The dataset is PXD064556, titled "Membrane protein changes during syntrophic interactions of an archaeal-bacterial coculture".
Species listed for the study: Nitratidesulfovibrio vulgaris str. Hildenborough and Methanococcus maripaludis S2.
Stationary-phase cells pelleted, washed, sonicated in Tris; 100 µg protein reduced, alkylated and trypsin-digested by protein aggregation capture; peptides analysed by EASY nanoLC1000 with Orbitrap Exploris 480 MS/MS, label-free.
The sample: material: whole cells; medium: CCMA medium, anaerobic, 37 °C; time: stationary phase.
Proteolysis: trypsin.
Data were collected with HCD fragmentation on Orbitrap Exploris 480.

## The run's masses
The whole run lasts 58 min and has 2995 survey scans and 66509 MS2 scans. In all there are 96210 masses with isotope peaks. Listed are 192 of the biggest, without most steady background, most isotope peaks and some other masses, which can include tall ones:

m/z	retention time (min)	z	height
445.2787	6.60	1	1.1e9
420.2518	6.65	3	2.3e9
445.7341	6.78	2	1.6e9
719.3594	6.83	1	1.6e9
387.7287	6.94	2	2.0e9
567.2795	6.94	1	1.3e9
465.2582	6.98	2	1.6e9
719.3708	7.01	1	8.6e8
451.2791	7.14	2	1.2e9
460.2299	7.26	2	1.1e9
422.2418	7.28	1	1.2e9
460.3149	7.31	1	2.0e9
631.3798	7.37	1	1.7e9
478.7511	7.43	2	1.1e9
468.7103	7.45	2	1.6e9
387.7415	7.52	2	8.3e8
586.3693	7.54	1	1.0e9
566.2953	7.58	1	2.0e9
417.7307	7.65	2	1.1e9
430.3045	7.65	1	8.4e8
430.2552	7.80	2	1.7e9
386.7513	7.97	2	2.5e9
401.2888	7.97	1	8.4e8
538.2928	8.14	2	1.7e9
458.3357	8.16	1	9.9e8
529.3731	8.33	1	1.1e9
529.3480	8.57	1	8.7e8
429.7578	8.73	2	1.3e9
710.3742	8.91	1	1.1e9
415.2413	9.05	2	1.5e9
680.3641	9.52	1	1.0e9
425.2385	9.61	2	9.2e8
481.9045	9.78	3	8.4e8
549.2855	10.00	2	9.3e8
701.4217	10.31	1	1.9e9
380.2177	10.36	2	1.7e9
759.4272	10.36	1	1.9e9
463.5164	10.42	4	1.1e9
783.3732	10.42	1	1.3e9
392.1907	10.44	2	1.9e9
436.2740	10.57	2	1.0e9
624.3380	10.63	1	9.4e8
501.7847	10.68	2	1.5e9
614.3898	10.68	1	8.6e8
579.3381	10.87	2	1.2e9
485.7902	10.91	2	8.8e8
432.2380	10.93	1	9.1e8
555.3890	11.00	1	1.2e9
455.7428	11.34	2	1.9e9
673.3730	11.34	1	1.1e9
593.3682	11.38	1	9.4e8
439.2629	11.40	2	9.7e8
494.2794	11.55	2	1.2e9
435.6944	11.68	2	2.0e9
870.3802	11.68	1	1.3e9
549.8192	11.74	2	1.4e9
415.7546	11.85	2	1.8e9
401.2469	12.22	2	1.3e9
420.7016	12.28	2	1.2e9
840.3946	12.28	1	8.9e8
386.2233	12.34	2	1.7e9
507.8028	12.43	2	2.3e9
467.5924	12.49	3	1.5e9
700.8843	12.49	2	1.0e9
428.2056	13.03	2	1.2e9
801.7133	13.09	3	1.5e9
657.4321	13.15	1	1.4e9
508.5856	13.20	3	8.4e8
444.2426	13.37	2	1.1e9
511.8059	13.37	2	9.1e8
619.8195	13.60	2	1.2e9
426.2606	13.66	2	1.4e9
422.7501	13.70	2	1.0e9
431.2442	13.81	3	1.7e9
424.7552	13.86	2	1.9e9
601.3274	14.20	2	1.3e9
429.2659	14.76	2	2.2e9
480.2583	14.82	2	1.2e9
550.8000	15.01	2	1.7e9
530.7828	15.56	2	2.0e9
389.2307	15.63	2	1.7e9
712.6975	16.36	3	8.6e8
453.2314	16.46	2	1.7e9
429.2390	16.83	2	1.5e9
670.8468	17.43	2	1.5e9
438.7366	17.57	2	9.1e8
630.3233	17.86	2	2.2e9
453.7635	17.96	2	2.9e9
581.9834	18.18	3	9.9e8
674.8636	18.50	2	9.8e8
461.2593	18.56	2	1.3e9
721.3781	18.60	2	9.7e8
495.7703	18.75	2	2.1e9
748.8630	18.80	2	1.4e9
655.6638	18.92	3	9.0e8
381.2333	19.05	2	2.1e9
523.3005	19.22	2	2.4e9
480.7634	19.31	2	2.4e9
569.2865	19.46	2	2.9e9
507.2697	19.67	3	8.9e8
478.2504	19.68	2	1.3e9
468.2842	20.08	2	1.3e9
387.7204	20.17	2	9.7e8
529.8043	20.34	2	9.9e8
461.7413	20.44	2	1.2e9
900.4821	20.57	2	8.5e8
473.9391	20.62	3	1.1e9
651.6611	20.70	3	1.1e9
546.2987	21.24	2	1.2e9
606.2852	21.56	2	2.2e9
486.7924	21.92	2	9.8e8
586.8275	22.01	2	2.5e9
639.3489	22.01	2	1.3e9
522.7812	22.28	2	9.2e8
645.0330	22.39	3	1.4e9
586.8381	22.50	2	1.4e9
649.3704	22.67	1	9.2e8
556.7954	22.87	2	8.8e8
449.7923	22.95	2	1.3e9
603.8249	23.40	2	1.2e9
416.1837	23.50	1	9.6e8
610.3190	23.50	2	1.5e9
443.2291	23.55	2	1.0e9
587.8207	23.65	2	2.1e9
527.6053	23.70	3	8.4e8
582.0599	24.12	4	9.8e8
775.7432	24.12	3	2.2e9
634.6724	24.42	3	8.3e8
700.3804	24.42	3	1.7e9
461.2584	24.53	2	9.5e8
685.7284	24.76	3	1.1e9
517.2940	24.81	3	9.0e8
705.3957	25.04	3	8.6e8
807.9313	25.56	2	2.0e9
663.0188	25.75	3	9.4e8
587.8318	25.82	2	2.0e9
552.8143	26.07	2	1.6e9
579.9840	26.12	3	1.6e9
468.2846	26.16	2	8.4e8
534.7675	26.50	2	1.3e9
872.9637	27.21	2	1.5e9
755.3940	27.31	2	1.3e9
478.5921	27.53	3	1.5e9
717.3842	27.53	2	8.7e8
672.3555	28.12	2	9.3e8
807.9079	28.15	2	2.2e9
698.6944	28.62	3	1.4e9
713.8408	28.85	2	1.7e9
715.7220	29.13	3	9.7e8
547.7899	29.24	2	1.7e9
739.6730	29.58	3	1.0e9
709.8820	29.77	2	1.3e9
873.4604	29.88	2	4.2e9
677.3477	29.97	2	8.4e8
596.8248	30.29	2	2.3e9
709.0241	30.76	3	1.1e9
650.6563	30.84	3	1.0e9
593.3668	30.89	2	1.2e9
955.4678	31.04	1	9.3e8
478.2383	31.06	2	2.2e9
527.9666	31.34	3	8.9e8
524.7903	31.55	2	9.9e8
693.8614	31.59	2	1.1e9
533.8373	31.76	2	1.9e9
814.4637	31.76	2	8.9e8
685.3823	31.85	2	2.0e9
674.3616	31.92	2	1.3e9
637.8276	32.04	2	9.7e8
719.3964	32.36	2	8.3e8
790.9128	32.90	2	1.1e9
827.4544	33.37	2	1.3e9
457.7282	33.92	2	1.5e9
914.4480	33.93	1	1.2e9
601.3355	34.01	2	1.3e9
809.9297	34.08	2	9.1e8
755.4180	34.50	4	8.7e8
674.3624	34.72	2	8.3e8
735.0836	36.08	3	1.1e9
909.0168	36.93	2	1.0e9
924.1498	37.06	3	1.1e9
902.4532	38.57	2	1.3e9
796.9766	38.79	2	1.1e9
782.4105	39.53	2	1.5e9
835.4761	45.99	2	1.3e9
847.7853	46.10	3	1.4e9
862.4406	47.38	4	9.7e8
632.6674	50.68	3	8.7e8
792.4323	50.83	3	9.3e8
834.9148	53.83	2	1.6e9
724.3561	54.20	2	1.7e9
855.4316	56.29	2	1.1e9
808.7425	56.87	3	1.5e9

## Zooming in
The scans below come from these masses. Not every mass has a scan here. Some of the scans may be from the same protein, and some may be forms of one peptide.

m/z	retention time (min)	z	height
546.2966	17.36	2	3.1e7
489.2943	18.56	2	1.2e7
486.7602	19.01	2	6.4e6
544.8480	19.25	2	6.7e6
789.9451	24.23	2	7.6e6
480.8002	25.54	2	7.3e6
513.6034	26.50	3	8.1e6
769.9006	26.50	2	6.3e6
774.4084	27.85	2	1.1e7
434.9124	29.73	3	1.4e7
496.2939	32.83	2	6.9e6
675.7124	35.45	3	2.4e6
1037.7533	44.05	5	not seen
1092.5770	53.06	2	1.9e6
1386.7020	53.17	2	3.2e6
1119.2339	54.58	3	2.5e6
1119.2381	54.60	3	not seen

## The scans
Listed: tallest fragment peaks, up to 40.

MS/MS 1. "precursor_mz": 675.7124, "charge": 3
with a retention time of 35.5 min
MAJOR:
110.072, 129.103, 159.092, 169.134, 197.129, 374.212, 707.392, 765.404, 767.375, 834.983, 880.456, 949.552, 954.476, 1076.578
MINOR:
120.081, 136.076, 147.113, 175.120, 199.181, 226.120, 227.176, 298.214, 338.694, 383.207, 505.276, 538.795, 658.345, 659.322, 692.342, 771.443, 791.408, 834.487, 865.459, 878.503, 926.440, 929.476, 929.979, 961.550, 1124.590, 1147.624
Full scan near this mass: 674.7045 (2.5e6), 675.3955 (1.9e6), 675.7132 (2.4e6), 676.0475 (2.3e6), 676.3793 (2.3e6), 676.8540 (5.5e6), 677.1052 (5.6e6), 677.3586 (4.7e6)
What each peak is:
* 110.072 = H immonium
* 136.076 = Y immonium
* 175.120 = y1
* 338.694 = b7-18^2
* 374.212 = b8-18^2
* 538.795 = y10^2
* 692.342 = y6-18
* 767.375 = y7
* 878.503 = b9
* 880.456 = y8
* 949.552 = b10
* 1076.578 = y10
* 1147.624 = y11
Best hit: HSLGVVTALAPVIGYETAAR (probable, 90%)
Protein: Aspartate ammonia-lyase (aspA, Q72AW9, Nitratidesulfovibrio vulgaris)

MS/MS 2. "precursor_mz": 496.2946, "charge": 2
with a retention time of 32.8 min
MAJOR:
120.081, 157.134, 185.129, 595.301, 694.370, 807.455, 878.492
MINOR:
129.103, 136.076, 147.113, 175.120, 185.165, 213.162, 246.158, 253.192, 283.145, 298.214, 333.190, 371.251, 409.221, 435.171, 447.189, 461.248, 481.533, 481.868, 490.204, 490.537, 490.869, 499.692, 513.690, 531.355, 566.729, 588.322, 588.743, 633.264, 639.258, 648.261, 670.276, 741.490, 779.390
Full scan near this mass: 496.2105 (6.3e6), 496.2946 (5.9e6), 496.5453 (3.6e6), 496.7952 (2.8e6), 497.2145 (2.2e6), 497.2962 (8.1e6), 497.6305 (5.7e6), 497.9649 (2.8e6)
What each peak is:
* 136.076 = Y immonium
* 157.134 = a2
* 175.120 = y1
* 185.129 = b2
* 185.165 = int LV-28
* 213.162 = int LV
* 246.158 = y2
* 298.214 = b3
* 409.221 = y3
* 595.301 = y4
* 694.370 = y5
* 807.455 = y6
* 878.492 = y7
Best hit: IALVWYAR (confident, 99%)
Protein: Aspartate ammonia-lyase (aspA, Q72AW9, Nitratidesulfovibrio vulgaris)

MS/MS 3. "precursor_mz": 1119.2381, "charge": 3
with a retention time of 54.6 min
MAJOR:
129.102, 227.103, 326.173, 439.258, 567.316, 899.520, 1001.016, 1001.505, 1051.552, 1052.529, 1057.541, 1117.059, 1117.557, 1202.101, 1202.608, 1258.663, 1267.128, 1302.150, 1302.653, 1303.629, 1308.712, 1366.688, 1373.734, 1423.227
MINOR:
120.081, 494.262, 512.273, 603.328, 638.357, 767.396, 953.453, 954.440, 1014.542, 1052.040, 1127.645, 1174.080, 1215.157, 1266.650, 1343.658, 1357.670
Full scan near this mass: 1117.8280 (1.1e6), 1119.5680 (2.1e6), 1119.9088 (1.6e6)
What each peak is:
* 120.081 = F immonium
* 326.173 = int VPE
* 439.258 = int PEVL
* 494.262 = b5-18
* 512.273 = b5
* 567.316 = int PEVLQ
* 603.328 = y5
* 638.357 = int PEVLQA
* 899.520 = y8
* 1001.016 = y17^2
* 1014.542 = y9
* 1051.552 = y18^2
* 1117.059 = y19^2
* 1117.557 = y19^2 iso1
* 1127.645 = y10
* 1202.101 = y21^2
* 1202.608 = y21^2 iso1
* 1266.650 = y22^2
* 1302.150 = y23^2
* 1357.670 = y24-17^2
Best hit: SVPEVLQAEGIMTPEEFEELLDPAKMLSPR (probable, 90%)
Protein: Aspartate ammonia-lyase (aspA, Q72AW9, Nitratidesulfovibrio vulgaris)

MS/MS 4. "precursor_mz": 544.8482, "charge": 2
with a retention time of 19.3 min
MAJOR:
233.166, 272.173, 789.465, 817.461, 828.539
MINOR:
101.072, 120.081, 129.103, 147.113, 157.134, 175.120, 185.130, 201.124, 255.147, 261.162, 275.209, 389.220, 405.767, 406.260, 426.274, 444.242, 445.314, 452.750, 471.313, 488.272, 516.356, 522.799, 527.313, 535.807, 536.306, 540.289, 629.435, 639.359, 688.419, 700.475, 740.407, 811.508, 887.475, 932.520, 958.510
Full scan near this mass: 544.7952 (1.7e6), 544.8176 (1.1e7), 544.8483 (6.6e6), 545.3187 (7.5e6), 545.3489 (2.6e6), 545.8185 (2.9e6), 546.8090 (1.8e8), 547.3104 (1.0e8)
What each peak is:
* 101.072 = Q immonium
* 120.081 = F immonium
* 129.103 = y1-18
* 147.113 = y1
* 233.166 = a2
* 261.162 = b2
* 275.209 = y2
* 389.220 = b3
* 406.260 = y8-17^2
* 426.274 = int IQAL
* 445.314 = y4
* 471.313 = y9^2
* 516.356 = y5
* 629.435 = y6
* 700.475 = y7
* 811.508 = y8-17
* 828.539 = y8
Best hit: FIQALAAVKK (confident, 99%)
Protein: Aspartate ammonia-lyase (aspA, Q72AW9, Nitratidesulfovibrio vulgaris)

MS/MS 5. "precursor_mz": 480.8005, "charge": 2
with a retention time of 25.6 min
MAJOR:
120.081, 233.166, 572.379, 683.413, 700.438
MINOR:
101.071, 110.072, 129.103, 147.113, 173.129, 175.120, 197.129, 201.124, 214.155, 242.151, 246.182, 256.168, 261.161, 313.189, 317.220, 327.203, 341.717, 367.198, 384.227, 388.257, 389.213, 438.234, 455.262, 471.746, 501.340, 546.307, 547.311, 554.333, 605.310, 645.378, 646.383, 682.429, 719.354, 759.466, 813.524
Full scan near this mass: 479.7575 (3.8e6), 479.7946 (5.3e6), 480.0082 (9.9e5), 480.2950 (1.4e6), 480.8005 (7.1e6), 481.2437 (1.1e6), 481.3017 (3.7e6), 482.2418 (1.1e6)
Relative to scan 4, this peptide measures about 128.10 Da lighter. Recurring here: that scan's b2 and y1. Shifted by that mass: scan 4's y4 to 317.220 (y3 here), y5 to 388.257 (y4 here), y6 to 501.340 (y5 here), y7 to 572.379 (y6 here), y8 to 700.438 (y7 here).
What each peak is:
* 101.071 = Q immonium
* 120.081 = F immonium
* 129.103 = y1-18
* 147.113 = y1
* 214.155 = int IQ-28
* 233.166 = a2
* 242.151 = int IQ
* 246.182 = y2
* 256.168 = int ALA
* 261.161 = b2
* 313.189 = int IQA
* 317.220 = y3
* 327.203 = int ALAA
* 384.227 = int QALA
* 388.257 = y4
* 501.340 = y5
* 572.379 = y6
* 683.413 = y7-17
* 700.438 = y7
* 813.524 = y8
Best hit: FIQALAAVK (confident, 99%)
Protein: Aspartate ammonia-lyase (aspA, Q72AW9, Nitratidesulfovibrio vulgaris)

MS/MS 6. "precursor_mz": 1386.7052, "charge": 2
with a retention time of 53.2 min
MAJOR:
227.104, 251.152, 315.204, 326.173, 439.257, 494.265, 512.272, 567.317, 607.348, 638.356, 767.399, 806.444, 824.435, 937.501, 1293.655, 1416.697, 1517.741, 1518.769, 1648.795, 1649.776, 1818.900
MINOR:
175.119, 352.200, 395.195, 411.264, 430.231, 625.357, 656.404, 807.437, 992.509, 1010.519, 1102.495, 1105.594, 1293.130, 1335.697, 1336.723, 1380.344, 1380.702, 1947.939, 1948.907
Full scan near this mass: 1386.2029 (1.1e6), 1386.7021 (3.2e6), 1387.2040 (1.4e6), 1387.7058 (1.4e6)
What each peak is:
* 227.104 = int PE
* 315.204 = y3
* 326.173 = int VPE
* 395.195 = b4-18
* 430.231 = y4
* 439.257 = int PEVL
* 494.265 = b5-18
* 512.272 = b5
* 567.317 = int PEVLQ
* 607.348 = b6-18
* 625.357 = b6
* 638.356 = int PEVLQA
* 656.404 = y6
* 806.444 = b8-18
* 807.437 = b8-17
* 992.509 = b10-18
* 1010.519 = b10
* 1105.594 = b11-18
* 1293.130 = y23^2
* 1416.697 = y12
* 1517.741 = y13
* 1648.795 = y14
* 1818.900 = y16
* 1947.939 = y17
Best hit: SVPEVLQAEGIMTPEEFEELLDPAK at M+1 (confident, 99%)
Protein: Aspartate ammonia-lyase (aspA, Q72AW9, Nitratidesulfovibrio vulgaris)

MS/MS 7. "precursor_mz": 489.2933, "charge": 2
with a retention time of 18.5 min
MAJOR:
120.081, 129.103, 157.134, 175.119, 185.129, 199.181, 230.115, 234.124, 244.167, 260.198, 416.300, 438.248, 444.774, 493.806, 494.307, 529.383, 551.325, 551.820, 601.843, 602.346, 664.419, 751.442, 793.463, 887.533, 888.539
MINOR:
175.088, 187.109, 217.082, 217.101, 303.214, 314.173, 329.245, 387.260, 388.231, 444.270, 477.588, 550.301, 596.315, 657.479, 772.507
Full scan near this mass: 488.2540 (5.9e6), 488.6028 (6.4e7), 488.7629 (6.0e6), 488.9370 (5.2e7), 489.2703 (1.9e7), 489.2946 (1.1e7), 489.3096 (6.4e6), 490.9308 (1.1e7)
What each peak is:
* 129.103 = y1-18
* 157.134 = a2
* 185.129 = b2
* 244.167 = y2
* 314.173 = b3
* 388.231 = y7-18^2
* 438.248 = y4
* 444.774 = y8-18^2
* 664.419 = y6
* 793.463 = y7
* 888.539 = y8-18
Best hit: ALELLGHPK (confident, 99%)
Protein: Aspartate ammonia-lyase (aspA, Q72AW9, Nitratidesulfovibrio vulgaris)
Looks chimeric with: NFTDVDDKIIKR (3+), giving y1 175.119, y2 303.214, y3 416.300, y4 529.383, y5 657.479, y6 772.507, y7 887.533

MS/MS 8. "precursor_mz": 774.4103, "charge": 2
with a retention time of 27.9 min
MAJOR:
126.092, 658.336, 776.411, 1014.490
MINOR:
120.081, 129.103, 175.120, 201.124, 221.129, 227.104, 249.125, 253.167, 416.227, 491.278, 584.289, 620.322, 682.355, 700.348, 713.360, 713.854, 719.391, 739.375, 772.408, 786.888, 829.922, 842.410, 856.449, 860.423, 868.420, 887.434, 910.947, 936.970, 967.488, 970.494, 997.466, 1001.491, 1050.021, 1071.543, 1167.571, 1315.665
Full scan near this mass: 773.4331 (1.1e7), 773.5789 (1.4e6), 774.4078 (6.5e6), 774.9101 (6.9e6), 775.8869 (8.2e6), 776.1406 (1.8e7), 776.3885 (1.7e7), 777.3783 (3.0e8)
What each peak is: none made
Best hit: no reliable match

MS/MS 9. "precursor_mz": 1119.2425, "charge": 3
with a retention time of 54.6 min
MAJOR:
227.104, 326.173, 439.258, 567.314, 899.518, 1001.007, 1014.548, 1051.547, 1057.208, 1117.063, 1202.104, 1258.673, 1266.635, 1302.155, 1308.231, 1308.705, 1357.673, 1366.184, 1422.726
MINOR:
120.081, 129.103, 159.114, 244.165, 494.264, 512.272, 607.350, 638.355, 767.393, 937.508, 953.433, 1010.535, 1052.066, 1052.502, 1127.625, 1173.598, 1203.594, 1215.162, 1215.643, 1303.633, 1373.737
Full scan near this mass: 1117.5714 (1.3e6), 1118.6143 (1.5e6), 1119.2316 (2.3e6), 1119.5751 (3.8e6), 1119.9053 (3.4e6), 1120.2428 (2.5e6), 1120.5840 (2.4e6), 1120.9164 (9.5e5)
The same precursor as scan 3 and at about the same time. The peaks in common include scan 3's y9, y10, y17^2, y18^2, y19^2, y21^2, y22^2 and y23^2.
What each peak is:
* 120.081 = F immonium
* 159.114 = a2
* 227.104 = int PE
* 326.173 = int VPE
* 439.258 = int PEVL
* 494.264 = b5-18
* 512.272 = b5
* 607.350 = b6-18
* 638.355 = int PEVLQA
* 899.518 = y8
* 1001.007 = y17^2
* 1010.535 = b10
* 1014.548 = y9
* 1051.547 = y18^2
* 1057.208 = y28^3
* 1117.063 = y19^2
* 1127.625 = y10
* 1173.598 = y20^2
* 1202.104 = y21^2
* 1266.635 = y22^2
* 1302.155 = y23^2
* 1357.673 = y24-17^2
* 1366.184 = y24^2
* 1422.726 = y25^2
Best hit: SVPEVLQAEGIMTPEEFEELLDPAKMLSPR (probable, 90%)
Protein: Aspartate ammonia-lyase (aspA, Q72AW9, Nitratidesulfovibrio vulgaris)

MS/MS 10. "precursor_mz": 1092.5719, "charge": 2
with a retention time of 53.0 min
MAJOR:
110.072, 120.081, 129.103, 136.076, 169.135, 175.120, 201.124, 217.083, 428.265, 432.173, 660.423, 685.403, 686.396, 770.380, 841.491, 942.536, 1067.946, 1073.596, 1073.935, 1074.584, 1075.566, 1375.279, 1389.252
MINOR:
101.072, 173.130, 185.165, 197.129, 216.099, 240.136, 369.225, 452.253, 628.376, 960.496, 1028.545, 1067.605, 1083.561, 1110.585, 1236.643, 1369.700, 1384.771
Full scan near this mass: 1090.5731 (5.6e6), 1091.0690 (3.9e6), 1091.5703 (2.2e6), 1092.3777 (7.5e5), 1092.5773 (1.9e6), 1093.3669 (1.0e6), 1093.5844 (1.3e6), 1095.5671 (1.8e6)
What each peak is: none made
Best hit: unknown

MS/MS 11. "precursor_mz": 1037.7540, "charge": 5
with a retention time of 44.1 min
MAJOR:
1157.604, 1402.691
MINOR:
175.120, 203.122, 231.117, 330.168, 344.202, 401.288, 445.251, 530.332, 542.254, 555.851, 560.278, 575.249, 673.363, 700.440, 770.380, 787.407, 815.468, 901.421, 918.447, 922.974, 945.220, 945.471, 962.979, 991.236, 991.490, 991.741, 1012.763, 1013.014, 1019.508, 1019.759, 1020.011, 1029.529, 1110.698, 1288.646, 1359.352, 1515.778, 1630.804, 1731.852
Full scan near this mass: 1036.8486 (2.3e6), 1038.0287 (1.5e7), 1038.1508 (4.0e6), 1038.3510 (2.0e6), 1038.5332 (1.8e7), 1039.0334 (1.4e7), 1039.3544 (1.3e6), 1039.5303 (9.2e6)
What each peak is: none made
Best hit: not identified
Seems to contain ions of: MVITDLNMPNMDGIELIR (2+), giving y1 175.120, b2 231.117, b3 344.202, y3 401.288, b4 445.251, y4 530.332, b5 560.278, b6 673.363, y6 700.440, b7 787.407, y7 815.468, b8 918.447, y10 1157.604, y11 1288.646, y12 1402.691

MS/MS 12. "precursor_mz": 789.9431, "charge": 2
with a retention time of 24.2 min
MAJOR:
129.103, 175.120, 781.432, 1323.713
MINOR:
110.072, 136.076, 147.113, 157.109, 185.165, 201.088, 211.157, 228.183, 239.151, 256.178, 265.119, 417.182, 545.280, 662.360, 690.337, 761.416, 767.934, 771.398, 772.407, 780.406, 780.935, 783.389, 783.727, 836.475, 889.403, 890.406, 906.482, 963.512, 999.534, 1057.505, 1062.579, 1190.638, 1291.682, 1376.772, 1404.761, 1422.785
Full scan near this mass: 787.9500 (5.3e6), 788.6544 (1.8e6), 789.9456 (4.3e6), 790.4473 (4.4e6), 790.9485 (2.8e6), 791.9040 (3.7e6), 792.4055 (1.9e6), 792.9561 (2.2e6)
What each peak is:
* 136.076 = Y immonium
* 157.109 = y1-18
* 175.120 = y1
* 228.183 = a2
* 239.151 = b2-17
* 256.178 = b2
* 662.360 = y12^2
* 780.935 = p-18^2
* 781.432 = p-17^2
* 836.475 = y7
* 906.482 = b8
* 963.512 = b9
* 999.534 = y8
* 1062.579 = b10
* 1190.638 = b11
* 1291.682 = b12
* 1323.713 = y12
* 1376.772 = a13
* 1404.761 = b13
* 1422.785 = y13
Best hit: RVPAGVYYGVQTLR (confident, 99%)
Protein: Aspartate ammonia-lyase (aspA, Q72AW9, Nitratidesulfovibrio vulgaris)

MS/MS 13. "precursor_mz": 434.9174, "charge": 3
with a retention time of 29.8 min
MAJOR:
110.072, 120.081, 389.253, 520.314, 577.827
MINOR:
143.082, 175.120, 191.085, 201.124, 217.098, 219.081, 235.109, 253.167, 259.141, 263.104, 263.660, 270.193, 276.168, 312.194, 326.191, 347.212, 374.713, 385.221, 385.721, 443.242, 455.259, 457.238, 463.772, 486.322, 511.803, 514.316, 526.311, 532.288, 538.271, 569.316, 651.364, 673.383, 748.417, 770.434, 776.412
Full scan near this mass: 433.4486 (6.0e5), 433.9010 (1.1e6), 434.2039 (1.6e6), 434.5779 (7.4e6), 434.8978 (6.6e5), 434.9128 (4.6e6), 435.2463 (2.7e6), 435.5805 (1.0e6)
What each peak is: none made
Best hit: unassigned

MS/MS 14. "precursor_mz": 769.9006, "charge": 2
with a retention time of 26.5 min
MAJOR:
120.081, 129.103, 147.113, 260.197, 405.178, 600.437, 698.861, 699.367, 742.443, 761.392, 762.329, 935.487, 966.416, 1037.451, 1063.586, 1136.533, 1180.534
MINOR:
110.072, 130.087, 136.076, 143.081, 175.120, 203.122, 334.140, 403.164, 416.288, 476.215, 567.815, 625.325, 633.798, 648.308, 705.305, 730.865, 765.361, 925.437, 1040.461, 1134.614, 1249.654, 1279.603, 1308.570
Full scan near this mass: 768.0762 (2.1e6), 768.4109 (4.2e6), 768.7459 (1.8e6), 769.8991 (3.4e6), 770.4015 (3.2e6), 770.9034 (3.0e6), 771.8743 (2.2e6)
What each peak is:
* 120.081 = F immonium
* 129.103 = y1-18
* 130.087 = y1-17
* 143.081 = b2
* 147.113 = y1
* 260.197 = y2
* 334.140 = int AFD
* 405.178 = b4
* 416.288 = y4
* 476.215 = b5
* 567.815 = y11^2
* 625.325 = y12^2
* 698.861 = y13^2
* 699.367 = y13^2 iso1
* 761.392 = p-17^2
* 935.487 = y9
* 1063.586 = y10
* 1134.614 = y11
* 1180.534 = b12
* 1249.654 = y12
* 1279.603 = b13
Best hit: AAFDAKGDEFAGVIK (confident, 99%)
Protein: Aspartate ammonia-lyase (aspA, Q72AW9, Nitratidesulfovibrio vulgaris)

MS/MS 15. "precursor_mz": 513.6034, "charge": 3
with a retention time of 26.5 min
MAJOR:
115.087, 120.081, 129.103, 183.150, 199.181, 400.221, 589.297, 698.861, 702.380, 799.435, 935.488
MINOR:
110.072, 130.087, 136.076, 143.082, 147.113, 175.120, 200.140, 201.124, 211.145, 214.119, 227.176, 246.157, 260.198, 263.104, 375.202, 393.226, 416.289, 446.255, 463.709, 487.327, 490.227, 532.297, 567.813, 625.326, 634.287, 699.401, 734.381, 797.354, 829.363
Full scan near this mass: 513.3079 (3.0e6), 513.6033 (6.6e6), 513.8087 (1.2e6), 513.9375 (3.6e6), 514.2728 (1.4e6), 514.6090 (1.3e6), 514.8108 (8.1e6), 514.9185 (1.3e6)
Same neutral mass as scan 14, at another charge and at about the same time. The peaks in common include scan 14's b2, y1, y2, y4, y9, y11^2, y12^2 and y13^2.
What each peak is:
* 115.087 = a2
* 120.081 = F immonium
* 129.103 = y1-18
* 130.087 = y1-17
* 143.082 = b2
* 147.113 = y1
* 260.198 = y2
* 375.202 = int FAGV
* 416.289 = y4
* 487.327 = y5
* 532.297 = y10^2
* 567.813 = y11^2
* 625.326 = y12^2
* 698.861 = y13^2
* 734.381 = y14^2
* 935.488 = y9
Best hit: AAFDAKGDEFAGVIK (confident, 99%)
Protein: Aspartate ammonia-lyase (aspA, Q72AW9, Nitratidesulfovibrio vulgaris)

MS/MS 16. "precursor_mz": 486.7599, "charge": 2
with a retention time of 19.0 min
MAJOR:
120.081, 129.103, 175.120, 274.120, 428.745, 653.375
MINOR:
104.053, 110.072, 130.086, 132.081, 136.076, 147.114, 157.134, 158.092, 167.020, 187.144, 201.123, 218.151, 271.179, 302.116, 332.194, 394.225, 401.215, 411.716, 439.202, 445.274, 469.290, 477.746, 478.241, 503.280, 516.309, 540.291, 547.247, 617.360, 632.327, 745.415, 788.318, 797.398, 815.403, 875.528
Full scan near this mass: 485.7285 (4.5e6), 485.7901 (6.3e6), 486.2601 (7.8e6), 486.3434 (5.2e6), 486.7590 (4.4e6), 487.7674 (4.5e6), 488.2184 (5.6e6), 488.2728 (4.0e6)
What each peak is: none made
Best hit: unassigned

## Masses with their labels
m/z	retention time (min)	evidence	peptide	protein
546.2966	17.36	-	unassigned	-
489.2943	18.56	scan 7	ALELLGHPK	aspA
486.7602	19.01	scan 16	unassigned	-
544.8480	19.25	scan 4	FIQALAAVKK	aspA
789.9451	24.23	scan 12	RVPAGVYYGVQTLR	aspA
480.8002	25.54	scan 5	FIQALAAVK	aspA
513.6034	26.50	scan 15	AAFDAKGDEFAGVIK	aspA
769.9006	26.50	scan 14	AAFDAKGDEFAGVIK	aspA
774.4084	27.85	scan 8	unassigned	-
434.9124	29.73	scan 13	unassigned	-
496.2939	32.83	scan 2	IALVWYAR	aspA
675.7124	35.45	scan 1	HSLGVVTALAPVIGYETAAR	aspA
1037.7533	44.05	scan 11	unassigned	-
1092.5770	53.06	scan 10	unassigned	-
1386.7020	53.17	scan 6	SVPEVLQAEGIMTPEEFEELLDPAK at M+1	aspA
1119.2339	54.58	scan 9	SVPEVLQAEGIMTPEEFEELLDPAKMLSPR	aspA
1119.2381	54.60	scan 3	SVPEVLQAEGIMTPEEFEELLDPAKMLSPR	aspA

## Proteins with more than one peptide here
- Scans 1, 2, 3, 4, 5, 6, 7, 9, 12, 14 and 15: 9 peptides of Aspartate ammonia-lyase (aspA, Q72AW9, Nitratidesulfovibrio vulgaris). These scans cover residues 14-27, 45-54, 115-123, 151-158, 169-183, 404-423 and 434-463 of its 468 residues.